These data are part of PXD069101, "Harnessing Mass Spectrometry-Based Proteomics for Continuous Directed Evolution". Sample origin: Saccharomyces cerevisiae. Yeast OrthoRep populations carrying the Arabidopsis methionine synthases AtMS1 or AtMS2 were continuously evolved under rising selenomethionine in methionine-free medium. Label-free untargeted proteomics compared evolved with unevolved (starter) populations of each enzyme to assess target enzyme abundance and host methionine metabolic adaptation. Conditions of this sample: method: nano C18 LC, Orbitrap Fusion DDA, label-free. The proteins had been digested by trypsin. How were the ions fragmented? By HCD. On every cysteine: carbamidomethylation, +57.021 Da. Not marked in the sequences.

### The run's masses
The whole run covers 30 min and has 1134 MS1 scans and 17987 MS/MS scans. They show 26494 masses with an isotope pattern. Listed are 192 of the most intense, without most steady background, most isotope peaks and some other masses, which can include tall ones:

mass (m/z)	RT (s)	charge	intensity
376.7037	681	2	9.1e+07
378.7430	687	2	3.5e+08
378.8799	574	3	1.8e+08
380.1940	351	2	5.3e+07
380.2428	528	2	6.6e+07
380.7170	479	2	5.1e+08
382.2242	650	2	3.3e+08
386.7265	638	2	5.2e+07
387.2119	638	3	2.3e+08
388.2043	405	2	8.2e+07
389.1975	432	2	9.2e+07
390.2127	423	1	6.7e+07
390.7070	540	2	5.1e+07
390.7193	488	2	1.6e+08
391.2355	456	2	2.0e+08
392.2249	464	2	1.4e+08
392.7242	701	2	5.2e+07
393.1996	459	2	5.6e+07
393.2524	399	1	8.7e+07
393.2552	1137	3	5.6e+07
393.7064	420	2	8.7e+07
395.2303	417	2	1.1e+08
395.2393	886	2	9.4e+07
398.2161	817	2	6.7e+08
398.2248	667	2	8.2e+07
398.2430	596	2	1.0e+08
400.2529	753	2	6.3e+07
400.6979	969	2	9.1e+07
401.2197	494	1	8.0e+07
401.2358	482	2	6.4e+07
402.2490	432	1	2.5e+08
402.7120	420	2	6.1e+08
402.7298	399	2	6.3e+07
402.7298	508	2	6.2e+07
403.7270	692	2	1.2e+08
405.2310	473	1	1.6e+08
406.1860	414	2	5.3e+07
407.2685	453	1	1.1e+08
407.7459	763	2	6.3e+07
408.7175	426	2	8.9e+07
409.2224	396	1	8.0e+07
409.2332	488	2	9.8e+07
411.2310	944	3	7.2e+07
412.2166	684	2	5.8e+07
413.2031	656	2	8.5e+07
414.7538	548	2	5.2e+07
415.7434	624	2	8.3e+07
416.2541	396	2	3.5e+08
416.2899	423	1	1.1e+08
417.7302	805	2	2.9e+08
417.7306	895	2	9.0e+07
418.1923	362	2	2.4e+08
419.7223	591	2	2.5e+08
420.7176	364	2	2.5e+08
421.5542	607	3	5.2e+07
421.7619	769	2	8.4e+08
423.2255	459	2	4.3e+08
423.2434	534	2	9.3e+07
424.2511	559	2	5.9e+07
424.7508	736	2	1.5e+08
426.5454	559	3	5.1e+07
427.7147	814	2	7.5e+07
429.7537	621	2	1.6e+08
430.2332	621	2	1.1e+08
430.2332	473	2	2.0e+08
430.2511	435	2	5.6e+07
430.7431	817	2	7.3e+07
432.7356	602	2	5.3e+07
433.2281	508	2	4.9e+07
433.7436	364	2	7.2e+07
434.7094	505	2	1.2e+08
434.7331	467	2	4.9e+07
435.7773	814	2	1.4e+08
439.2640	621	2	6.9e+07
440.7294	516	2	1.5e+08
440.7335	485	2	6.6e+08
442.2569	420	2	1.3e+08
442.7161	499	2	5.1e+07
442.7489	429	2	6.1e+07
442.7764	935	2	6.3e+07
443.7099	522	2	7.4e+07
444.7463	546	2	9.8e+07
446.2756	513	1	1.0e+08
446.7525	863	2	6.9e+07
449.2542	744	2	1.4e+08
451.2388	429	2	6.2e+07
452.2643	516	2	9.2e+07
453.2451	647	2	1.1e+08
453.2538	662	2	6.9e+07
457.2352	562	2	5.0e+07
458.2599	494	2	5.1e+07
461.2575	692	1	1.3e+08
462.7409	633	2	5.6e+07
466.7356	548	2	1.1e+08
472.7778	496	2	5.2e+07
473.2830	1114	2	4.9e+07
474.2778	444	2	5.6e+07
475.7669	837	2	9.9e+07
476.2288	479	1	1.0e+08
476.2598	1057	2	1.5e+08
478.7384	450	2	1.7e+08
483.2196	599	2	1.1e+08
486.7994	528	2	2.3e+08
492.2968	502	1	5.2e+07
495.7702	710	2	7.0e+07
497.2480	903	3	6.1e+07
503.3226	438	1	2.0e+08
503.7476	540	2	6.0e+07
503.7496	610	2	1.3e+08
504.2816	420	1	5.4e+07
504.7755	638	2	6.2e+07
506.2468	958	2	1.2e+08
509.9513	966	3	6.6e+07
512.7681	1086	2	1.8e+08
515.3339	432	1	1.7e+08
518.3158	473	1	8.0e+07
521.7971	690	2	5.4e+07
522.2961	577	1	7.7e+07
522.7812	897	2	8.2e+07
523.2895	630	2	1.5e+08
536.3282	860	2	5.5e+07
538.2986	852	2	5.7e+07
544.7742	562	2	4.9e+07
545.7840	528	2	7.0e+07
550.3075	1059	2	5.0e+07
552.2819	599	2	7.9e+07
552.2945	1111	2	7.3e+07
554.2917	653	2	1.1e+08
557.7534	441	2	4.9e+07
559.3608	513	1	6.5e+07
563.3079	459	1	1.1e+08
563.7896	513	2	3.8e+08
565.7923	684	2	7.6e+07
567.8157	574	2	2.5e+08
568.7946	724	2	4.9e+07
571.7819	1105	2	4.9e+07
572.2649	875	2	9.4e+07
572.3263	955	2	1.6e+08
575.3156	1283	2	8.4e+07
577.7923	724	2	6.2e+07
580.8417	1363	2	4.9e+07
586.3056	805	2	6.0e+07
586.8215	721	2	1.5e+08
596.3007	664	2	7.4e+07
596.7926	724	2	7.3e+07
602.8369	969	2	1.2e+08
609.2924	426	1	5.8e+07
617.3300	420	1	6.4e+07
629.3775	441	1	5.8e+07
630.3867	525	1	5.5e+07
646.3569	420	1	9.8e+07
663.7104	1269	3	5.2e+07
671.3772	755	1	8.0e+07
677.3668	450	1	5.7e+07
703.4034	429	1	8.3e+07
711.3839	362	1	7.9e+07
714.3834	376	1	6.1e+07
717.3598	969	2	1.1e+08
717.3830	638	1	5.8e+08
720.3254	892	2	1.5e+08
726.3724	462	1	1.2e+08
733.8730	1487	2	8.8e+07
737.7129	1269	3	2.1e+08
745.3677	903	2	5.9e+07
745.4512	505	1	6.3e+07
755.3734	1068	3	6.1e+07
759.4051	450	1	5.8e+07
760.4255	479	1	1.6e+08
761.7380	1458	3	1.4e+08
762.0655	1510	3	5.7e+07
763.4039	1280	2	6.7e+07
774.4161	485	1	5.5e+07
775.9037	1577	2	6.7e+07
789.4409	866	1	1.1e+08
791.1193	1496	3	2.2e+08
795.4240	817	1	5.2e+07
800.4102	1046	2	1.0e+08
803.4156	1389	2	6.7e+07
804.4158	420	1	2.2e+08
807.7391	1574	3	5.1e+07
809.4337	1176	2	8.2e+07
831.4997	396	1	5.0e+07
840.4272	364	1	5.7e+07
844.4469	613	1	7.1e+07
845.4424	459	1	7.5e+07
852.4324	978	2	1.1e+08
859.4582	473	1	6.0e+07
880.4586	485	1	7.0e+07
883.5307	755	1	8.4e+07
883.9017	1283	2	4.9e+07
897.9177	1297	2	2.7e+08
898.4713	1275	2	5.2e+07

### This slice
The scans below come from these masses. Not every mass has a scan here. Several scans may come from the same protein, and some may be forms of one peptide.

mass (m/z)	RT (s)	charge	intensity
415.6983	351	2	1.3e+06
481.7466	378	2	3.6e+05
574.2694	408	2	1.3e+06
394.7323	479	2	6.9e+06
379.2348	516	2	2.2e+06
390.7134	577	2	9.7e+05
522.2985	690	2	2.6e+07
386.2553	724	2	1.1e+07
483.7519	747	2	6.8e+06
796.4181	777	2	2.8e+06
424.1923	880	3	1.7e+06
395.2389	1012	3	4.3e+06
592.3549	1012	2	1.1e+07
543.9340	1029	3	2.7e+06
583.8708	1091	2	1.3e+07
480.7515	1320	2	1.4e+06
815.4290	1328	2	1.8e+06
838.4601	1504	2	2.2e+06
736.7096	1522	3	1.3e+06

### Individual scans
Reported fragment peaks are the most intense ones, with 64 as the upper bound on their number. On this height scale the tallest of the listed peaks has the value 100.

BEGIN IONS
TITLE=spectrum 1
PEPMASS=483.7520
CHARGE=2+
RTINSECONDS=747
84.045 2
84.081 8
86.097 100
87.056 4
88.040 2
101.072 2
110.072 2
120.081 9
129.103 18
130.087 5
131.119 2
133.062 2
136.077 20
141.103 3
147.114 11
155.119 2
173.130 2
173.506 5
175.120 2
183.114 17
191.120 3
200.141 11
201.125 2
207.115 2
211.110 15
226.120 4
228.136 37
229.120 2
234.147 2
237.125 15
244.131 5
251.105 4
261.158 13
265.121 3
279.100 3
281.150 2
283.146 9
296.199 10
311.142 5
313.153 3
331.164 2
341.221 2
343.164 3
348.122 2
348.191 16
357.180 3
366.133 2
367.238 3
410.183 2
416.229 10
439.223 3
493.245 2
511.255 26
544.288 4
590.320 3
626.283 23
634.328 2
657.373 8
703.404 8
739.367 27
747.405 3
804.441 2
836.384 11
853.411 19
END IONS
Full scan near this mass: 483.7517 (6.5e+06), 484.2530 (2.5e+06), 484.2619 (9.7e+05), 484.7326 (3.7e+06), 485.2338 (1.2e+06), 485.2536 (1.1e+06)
Best hit: LNLDYSNK, 0.99
Peak annotations:
imm(K-NH3)	84.081
imm(L/I)	86.097
imm(N)	87.056
imm(D)	88.040
y1-H2O	129.103
y1-NH3	130.087
imm(Y)	136.077
y1	147.114
a2	200.141
internal LD-CO	201.125
b2-NH3	211.110
b2	228.136
internal LD	229.120
y2-NH3	244.131
internal YS	251.105
y2	261.158
internal DY	279.100
y3-NH3	331.164
b3	341.221
internal NLD	343.164
internal DYS-H2O	348.122
y3	348.191
internal DYS	366.133
b4-NH3	439.223
y4-H2O	493.245
y4	511.255
y5	626.283
y6	739.367
y7-NH3	836.384
y7	853.411

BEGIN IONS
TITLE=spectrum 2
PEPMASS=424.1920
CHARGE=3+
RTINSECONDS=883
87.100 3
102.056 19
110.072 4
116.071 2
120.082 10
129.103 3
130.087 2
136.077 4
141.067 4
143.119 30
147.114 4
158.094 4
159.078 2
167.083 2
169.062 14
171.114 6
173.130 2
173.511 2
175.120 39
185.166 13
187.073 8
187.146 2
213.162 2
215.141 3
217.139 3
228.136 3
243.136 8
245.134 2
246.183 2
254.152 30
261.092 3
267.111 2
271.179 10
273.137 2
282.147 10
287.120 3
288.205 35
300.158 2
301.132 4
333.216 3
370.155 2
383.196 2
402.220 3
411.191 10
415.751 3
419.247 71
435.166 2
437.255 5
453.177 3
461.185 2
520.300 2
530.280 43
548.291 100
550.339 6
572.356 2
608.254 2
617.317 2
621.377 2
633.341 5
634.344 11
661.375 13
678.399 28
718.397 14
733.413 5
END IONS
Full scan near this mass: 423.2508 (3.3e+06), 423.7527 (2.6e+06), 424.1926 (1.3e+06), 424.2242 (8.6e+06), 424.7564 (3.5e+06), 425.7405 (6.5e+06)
Best hit: EHGEPLFSSHM, 0.70
Peak annotations:
a1	102.056
imm(H)	110.072
imm(F)	120.082
b2	267.111
y2	287.120
b4-H2O	435.166
b4	453.177
y4	461.185
y5	608.254

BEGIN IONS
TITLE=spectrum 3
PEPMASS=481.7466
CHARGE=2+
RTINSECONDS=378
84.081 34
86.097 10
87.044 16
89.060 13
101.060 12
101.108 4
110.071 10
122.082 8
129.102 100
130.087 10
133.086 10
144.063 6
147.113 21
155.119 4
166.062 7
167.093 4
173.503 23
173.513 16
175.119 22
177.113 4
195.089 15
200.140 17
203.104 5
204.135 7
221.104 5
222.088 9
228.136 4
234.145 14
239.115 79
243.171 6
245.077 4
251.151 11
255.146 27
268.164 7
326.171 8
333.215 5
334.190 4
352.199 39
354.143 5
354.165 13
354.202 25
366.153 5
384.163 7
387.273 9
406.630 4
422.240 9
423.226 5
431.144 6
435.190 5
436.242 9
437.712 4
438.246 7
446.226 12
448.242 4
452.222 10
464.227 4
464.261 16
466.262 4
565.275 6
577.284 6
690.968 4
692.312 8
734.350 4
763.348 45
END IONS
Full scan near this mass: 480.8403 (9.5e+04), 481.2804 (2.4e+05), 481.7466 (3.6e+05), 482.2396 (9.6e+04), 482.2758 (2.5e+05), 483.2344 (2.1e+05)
Best hit: AKADEDVSK, 0.99
Peak annotations:
imm(K-NH3)	84.081
imm(K)	101.108
y1-H2O	129.102
y1-NH3	130.087
y1	147.113
b2	200.140
y2	234.145
y3	333.215
y8-NH3 2+	437.712
y8 2+	446.226
y4	448.242
y5	577.284
y6	692.312
y7	763.348

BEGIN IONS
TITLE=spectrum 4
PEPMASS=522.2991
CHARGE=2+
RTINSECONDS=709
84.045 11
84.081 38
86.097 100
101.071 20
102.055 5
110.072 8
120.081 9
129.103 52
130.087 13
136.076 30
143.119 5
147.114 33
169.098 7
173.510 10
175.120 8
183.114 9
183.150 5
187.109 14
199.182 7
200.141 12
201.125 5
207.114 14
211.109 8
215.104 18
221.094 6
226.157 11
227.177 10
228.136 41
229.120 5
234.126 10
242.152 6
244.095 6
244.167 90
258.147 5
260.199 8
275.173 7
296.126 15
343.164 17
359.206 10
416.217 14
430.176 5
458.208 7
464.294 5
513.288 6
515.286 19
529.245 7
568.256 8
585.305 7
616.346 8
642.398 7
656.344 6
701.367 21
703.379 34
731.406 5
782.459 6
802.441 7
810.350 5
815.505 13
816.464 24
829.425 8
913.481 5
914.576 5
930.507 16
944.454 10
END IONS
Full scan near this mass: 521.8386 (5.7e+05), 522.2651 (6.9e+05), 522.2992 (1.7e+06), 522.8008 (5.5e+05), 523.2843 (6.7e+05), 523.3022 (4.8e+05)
Best hit: INISNNLQK, 0.99
Peak annotations:
imm(Q-NH3)	84.045
imm(K-NH3)	84.081
imm(L/I)	86.097
imm(Q)	101.071
y1-H2O	129.103
y1-NH3	130.087
y1	147.114
a2	200.141
b2-NH3	211.109
b2	228.136
y2-NH3	258.147
y2	275.173
y5	616.346
b6	656.344
y6	703.379
y7	816.464
y8-NH3	913.481
y8	930.507

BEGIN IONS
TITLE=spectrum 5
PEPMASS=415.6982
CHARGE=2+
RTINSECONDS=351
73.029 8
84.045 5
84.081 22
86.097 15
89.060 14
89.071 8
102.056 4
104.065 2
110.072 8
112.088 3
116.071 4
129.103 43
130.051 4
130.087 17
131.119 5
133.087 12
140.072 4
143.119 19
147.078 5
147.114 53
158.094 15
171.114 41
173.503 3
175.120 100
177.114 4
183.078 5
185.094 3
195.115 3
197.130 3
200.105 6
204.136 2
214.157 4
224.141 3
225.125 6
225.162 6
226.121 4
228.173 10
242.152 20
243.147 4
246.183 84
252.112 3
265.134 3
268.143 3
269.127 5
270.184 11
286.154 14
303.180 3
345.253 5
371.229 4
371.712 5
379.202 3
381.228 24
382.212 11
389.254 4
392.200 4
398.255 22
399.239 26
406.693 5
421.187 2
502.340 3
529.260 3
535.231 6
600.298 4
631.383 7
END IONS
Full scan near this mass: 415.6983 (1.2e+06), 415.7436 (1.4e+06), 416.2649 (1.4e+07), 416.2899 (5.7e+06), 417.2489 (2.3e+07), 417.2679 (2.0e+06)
Best hit: ETAHNMK, 0.70
Peak annotations:
imm(E-H2O)	84.045
imm(K-NH3)	84.081
a1	102.056
imm(H)	110.072
y1-H2O	129.103
y1-NH3	130.087
y1	147.114
y4 2+	265.134
y3	392.200
prec-H2O 2+	406.693
b4-H2O	421.187
y4	529.260
b5-H2O	535.231
y5	600.298

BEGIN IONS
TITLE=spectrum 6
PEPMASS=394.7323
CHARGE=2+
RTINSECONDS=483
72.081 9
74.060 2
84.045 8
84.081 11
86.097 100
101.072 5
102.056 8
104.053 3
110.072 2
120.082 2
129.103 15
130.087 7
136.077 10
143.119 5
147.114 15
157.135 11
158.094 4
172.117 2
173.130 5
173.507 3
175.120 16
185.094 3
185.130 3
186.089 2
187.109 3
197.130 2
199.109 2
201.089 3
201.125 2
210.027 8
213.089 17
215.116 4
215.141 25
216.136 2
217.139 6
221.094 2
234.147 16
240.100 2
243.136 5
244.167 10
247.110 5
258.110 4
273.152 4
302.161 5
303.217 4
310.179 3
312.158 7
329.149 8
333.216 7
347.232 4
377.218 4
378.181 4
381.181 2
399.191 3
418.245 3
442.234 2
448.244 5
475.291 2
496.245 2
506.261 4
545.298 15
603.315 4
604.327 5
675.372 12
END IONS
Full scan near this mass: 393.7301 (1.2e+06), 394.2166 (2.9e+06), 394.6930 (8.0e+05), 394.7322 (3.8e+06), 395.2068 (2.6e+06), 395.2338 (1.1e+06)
Best hit: LAEQISK, 0.50 or IAEQISK, 0.50
Peak annotations (top candidate):
imm(E-H2O)	84.045
imm(K-NH3)	84.081
imm(L/I)	86.097
imm(Q)	101.072
imm(E)	102.056
y1-H2O	129.103
y1-NH3	130.087
y1	147.114
a2	157.135
b2	185.130
y2-H2O	216.136
y2	234.147
internal AEQ	329.149
y3	347.232
b4	442.234
y4	475.291
y6	675.372

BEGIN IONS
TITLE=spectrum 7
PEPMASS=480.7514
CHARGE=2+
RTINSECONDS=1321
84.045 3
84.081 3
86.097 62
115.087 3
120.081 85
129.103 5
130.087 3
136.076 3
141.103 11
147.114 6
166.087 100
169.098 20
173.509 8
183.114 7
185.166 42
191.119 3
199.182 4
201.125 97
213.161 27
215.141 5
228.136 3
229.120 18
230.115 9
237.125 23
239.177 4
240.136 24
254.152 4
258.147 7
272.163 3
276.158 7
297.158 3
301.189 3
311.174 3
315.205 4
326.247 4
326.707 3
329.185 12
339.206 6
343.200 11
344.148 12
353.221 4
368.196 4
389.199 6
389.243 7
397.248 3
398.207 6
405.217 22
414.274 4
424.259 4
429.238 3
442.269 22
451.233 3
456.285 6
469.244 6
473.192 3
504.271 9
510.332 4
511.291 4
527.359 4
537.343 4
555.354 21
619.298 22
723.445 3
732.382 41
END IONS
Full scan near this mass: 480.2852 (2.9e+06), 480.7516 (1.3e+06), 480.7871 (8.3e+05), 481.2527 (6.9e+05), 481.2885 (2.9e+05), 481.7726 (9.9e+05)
Best hit: DLLDDLEK, 0.99
Peak annotations:
imm(E-H2O)	84.045
imm(K-NH3)	84.081
imm(L/I)	86.097
y1-H2O	129.103
y1-NH3	130.087
y1	147.114
a2	201.125
b2	229.120
y2-H2O	258.147
y2	276.158
internal LDD	344.148
y3	389.243
internal DDLE	473.192
y4	504.271
y5	619.298
y6	732.382

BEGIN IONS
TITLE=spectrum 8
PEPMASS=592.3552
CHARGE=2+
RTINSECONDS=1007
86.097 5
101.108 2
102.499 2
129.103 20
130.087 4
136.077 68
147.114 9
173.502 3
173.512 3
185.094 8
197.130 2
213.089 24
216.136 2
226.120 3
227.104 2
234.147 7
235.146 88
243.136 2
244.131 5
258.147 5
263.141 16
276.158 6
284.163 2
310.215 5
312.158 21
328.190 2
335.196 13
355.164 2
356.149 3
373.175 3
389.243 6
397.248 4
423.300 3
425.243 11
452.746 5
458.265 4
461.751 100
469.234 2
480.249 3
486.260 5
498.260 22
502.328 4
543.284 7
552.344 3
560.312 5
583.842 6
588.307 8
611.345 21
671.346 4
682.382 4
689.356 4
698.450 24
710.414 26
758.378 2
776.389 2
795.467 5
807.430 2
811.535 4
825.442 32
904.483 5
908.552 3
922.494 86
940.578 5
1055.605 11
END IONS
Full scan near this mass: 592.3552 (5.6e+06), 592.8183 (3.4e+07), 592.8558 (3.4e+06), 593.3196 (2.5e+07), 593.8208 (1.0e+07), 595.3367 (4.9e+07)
Best hit: KDEIPVLLEK, 0.99
Peak annotations:
imm(L/I)	86.097
a1	101.108
y1-H2O	129.103
y1-NH3	130.087
y1	147.114
a2	216.136
b2-H2O	226.120
b2-NH3	227.104
b2	244.131
y2-H2O	258.147
y2	276.158
b3-H2O	355.164
b3-NH3	356.149
b3	373.175
y3	389.243
a4	458.265
b4-NH3	469.234
b4	486.260
y4	502.328
prec-NH3 2+	583.842
b6	682.382
y6	698.450
b7	795.467
y7	811.535
b8	908.552
y8	940.578
y9	1055.605

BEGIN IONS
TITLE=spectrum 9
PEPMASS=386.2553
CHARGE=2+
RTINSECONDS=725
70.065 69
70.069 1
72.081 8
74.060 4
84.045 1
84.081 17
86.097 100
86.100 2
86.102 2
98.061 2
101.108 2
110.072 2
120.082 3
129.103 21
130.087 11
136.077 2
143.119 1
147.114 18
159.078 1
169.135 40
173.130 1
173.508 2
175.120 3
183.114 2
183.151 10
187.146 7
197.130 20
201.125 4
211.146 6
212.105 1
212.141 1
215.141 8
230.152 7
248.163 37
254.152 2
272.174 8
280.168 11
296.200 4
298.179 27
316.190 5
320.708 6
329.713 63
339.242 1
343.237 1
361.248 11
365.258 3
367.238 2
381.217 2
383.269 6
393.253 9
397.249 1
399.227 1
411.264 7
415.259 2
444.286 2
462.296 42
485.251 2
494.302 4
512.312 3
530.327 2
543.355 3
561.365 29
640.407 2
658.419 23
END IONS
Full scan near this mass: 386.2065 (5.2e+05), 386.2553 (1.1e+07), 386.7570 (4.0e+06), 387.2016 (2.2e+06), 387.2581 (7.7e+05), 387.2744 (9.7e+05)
Best hit: LPVTITK, 0.99
Peak annotations:
imm(P)	70.065
imm(V)	72.081
imm(T)	74.060
imm(K-NH3)	84.081
imm(L/I)	86.097
imm(K)	101.108
y1-H2O	129.103
y1-NH3	130.087
y1	147.114
internal PV-CO	169.135
internal VT-CO	173.130
internal VT-H2O	183.114
a2	183.151
internal TI-CO	187.146
internal PV	197.130
internal VT	201.125
b2	211.146
internal TI	215.141
y2-H2O	230.152
y2	248.163
internal PVT-H2O	280.168
internal PVT	298.179
internal TIT	316.190
y6-H2O 2+	320.708
y6 2+	329.713
y3-H2O	343.237
y3	361.248
a4	383.269
b4-H2O	393.253
b4	411.264
internal VTIT	415.259
y4-H2O	444.286
y4	462.296
internal PVTIT	512.312
y5-H2O	543.355
y5	561.365
y6-H2O	640.407
y6	658.419

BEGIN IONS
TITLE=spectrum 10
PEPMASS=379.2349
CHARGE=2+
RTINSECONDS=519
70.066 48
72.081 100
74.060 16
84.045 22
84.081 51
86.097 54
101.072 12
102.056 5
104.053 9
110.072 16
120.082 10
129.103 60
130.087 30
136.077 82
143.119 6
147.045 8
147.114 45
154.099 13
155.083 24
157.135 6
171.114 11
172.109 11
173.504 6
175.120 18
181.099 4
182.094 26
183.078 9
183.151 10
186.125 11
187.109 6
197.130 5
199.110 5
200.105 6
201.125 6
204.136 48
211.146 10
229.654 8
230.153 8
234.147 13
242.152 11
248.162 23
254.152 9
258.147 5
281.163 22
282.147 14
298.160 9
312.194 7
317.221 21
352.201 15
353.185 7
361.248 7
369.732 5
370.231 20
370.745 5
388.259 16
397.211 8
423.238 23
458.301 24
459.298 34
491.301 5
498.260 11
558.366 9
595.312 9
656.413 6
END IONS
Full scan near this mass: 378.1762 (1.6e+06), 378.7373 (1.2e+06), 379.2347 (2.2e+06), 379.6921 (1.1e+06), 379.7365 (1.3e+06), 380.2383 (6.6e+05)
Best hit: QAVAALGK, 0.99
Peak annotations:
imm(V)	72.081
imm(Q-NH3)	84.045
imm(K-NH3)	84.081
imm(L/I)	86.097
a1	101.072
y1-H2O	129.103
y1-NH3	130.087
internal AV-CO	143.119
y1	147.114
internal AV	171.114
a2	172.109
b2-H2O	182.094
b2-NH3	183.078
y2-H2O	186.125
y2-NH3	187.109
b2	200.105
y2	204.136
y5 2+	230.153
internal AVA	242.152
b3-H2O	281.163
b3-NH3	282.147
y3	317.221
b4-H2O	352.201
b4-NH3	353.185
prec-H2O 2+	370.231
y4	388.259
b5-H2O	423.238
y5	459.298
y6	558.366

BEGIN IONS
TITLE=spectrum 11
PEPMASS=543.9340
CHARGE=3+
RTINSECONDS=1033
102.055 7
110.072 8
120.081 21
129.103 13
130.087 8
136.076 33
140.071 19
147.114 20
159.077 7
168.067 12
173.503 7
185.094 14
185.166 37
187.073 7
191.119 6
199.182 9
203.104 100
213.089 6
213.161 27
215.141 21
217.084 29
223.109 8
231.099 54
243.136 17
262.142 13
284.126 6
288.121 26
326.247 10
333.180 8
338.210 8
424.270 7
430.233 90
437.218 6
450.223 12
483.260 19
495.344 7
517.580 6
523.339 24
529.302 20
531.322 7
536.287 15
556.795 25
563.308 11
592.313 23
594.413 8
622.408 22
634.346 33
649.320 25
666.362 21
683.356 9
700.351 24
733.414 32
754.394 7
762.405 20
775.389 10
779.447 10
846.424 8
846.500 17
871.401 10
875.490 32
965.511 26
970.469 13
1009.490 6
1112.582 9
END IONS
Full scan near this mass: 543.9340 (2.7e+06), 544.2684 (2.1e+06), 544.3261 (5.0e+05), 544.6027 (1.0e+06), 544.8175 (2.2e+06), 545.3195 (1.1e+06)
Best hit: TETDAFGEIHVPADK, 0.99
Peak annotations:
imm(E)	102.055
imm(H)	110.072
imm(F)	120.081
y1-H2O	129.103
y1-NH3	130.087
y1	147.114
internal DA-CO	159.077
internal DA	187.073
a2	203.104
b2-H2O	213.089
internal TD	217.084
b2	231.099
y2	262.142
internal PAD	284.126
internal TDA	288.121
y3	333.180
y4	430.233
internal GEIH	437.218
y9 2+	483.260
y5	529.302
y10 2+	556.795
y11 2+	592.313
y6	666.362
y13 2+	700.351
y7	779.447
y9	965.511
y10	1112.582
Another precursor seems to contribute: ELIVAITSDK/2 at m/z 544.82, with b2 243.136, y4 450.223, y5 563.308, y6 634.346, y7 733.414, y8 846.500

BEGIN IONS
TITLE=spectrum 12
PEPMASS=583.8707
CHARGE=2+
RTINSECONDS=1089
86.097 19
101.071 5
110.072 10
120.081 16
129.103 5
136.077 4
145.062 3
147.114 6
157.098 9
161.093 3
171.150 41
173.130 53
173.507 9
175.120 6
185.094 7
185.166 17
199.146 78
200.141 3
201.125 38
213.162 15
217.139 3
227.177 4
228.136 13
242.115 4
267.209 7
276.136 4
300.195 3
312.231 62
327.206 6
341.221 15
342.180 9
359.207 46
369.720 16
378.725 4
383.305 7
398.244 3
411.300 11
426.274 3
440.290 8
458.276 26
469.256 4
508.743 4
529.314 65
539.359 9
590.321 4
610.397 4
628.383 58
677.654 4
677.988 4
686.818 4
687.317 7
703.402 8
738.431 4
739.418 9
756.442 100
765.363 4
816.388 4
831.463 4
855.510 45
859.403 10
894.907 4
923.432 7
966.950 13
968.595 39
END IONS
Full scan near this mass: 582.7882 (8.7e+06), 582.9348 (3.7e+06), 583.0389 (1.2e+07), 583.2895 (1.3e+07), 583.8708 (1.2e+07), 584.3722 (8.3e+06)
Best hit: VVLVQVAVPSR, 0.99
Peak annotations:
imm(L/I)	86.097
imm(Q)	101.071
internal PS-CO	157.098
a2	171.150
y1	175.120
internal PS	185.094
internal VL-CO	185.166
b2	199.146
internal VQ-CO	200.141
internal VL	213.162
internal VQ	228.136
b3	312.231
internal VQV	327.206
internal LVQ	341.221
y3-NH3	342.180
y3	359.207
y7-H2O 2+	369.720
y7 2+	378.725
a4	383.305
internal VQVA	398.244
b4	411.300
internal VLVQ	440.290
y4	458.276
y5	529.314
b5	539.359
y6	628.383
y7-H2O	738.431
y7-NH3	739.418
y7	756.442
y8	855.510
y9	968.595

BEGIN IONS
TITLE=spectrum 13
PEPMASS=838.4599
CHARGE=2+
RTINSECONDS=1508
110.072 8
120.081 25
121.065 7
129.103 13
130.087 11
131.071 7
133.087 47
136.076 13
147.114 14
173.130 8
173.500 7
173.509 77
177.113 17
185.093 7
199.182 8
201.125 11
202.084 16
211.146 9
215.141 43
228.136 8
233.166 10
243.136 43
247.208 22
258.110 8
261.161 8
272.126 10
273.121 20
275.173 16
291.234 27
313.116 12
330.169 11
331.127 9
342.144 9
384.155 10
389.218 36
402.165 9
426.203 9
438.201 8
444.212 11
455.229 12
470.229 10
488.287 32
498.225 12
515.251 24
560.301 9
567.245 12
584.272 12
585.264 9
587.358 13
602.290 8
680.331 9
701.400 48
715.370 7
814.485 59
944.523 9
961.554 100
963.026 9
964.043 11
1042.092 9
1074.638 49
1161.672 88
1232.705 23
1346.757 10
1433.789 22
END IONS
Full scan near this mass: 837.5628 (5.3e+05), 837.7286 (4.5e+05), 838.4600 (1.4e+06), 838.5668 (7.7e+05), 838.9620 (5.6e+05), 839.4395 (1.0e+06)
Best hit: LESNASLFLNVVNGAK, 0.99
Peak annotations:
imm(F)	120.081
y1-H2O	129.103
y1-NH3	130.087
y1	147.114
y2-NH3	201.125
internal SN	202.084
a2	215.141
internal LN	228.136
internal LF-CO	233.166
b2	243.136
internal LF	261.161
internal SNA	273.121
y3	275.173
internal ESN-H2O	313.116
b3	330.169
internal ESN	331.127
y4	389.218
internal ESNA	402.165
b4-H2O	426.203
b4	444.212
y5	488.287
b5-NH3	498.225
b5	515.251
b6-H2O	584.272
y6	587.358
y7	701.400
b7	715.370
y8	814.485
y9-NH3	944.523
y9	961.554
y10	1074.638
y11	1161.672
y12	1232.705
y13	1346.757
y14	1433.789

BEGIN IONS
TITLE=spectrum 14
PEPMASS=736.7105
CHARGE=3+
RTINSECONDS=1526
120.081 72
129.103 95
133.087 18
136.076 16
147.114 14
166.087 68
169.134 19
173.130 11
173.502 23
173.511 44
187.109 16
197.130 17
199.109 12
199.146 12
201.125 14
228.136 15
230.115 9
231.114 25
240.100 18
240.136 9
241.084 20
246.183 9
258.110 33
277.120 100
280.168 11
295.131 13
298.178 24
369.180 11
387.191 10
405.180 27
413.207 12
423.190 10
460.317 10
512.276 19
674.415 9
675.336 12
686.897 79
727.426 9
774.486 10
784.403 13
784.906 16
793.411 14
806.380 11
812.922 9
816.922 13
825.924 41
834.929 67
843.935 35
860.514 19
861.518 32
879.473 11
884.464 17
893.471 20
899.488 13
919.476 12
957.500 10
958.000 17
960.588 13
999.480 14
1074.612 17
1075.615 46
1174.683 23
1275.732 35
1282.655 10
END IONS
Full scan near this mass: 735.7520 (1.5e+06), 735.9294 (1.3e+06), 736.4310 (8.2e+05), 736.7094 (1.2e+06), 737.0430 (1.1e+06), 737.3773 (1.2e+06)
Best hit: EEKPLFLVFHGGSGSTVQEF, 0.90
Peak annotations:
imm(F)	120.081
y1	166.087
b2-H2O	241.084
y2-H2O	277.120
y2	295.131
b3-H2O	369.180
b3	387.191
y3-H2O	405.180
y3	423.190
b15-H2O 2+	784.403
b15-H2O 2+ isotope	784.906
b15 2+	793.411
b16-H2O 2+	834.929
b16 2+	843.935
b17-H2O 2+	884.464
b17 2+	893.471
b18 2+	957.500
b18 2+ isotope	958.000

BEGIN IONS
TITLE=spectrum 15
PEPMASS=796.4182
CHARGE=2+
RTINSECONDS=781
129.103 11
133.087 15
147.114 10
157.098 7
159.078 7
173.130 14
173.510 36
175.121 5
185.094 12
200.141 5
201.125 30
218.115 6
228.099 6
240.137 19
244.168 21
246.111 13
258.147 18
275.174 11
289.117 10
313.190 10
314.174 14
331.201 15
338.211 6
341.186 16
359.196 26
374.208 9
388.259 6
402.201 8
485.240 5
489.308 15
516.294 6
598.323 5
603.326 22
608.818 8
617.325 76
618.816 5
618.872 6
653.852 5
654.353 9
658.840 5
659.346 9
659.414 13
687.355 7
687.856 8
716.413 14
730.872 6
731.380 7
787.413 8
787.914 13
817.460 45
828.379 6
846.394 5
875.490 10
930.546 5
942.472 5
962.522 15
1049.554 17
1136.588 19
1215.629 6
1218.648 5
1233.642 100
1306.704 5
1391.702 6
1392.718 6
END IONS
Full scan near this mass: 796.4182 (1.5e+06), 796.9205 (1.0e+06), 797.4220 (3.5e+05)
Best hit: ISGTPSSSSEGLTIQK, 0.99
Peak annotations:
y1-H2O	129.103
y1	147.114
internal PS-CO	157.098
internal GT	159.078
a2	173.130
internal PS	185.094
b2	201.125
internal SGT-H2O	228.099
b3-H2O	240.137
internal SGT	246.111
b3	258.147
y2	275.174
a4	331.201
b4-H2O	341.186
b4	359.196
y3	388.259
y4	489.308
y12 2+	617.325
y13-H2O 2+	658.840
y13-H2O 2+ isotope	659.346
y6	659.414
y14-H2O 2+	687.355
y14-H2O 2+ isotope	687.856
y15-H2O 2+	730.872
y15-H2O 2+ isotope	731.380
prec-H2O 2+	787.413
prec-H2O 2+ isotope	787.914
y8	875.490
y9	962.522
y10	1049.554
y11	1136.588
y12-H2O	1215.629
y12	1233.642
y14	1391.702

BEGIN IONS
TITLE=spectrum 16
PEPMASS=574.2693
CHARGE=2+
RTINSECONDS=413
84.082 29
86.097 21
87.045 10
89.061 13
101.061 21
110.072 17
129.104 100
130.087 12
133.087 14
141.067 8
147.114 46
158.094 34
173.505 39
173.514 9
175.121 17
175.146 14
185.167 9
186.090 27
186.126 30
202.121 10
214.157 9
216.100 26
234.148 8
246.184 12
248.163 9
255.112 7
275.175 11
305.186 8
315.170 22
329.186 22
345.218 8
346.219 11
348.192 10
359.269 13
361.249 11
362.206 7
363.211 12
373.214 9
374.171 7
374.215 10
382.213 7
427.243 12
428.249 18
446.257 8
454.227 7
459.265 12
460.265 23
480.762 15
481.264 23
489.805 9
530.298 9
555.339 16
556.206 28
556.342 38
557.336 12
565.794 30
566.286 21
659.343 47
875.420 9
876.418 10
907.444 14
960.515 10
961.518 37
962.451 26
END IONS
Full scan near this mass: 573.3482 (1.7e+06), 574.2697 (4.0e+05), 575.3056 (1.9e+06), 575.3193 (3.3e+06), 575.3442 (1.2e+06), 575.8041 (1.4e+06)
Best hit: NASSEPSEAQK, 0.99
Peak annotations:
imm(K-NH3)	84.082
y1-H2O	129.104
y1-NH3	130.087
y1	147.114
a2	158.094
b2	186.090
b3-H2O	255.112
y2	275.175
y3-NH3	329.186
y6	659.343
y8	875.420
y8 isotope	876.418
y9	962.451

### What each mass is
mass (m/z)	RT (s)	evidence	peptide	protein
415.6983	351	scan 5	ETAHNMK (uncertain)	EFT1, if the peptide is right
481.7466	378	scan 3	AKADEDVSK	ARC1
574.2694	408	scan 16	NASSEPSEAQK	OM45
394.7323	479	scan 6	LAEQISK (I or L uncertain)	FUM1 (or a close relative)
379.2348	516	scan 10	QAVAALGK	HAM1
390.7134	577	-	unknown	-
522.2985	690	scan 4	INISNNLQK	RPN8
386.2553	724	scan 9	LPVTITK	TPS1
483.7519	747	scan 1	LNLDYSNK	BFR1
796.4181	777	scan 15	ISGTPSSSSEGLTIQK	AIM17
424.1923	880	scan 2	EHGEPLFSSHM (uncertain)	FBA1, if the peptide is right
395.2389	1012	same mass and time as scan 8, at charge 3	KDEIPVLLEK	EFT1
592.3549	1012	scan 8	KDEIPVLLEK	EFT1
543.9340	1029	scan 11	TETDAFGEIHVPADK	FUM1
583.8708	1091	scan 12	VVLVQVAVPSR	TPS1
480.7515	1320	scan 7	DLLDDLEK	RPN9
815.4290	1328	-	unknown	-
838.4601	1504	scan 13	LESNASLFLNVVNGAK	ARO1
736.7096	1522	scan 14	EEKPLFLVFHGGSGSTVQEF	FBA1

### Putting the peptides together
- Scans 6 and 11: 2 peptides of Fumarate hydratase, mitochondrial (FUM1, P08417). These scans cover residues 30-44 and 271-277 of its 488 residues. 1 of the peptides could also come from a close relative.
- Scans 9 and 12: 2 peptides of Alpha,alpha-trehalose-phosphate synthase [UDP-forming] 56 kDa subunit (TPS1, Q00764). These scans cover residues 25-31 and 321-331 of its 495 residues.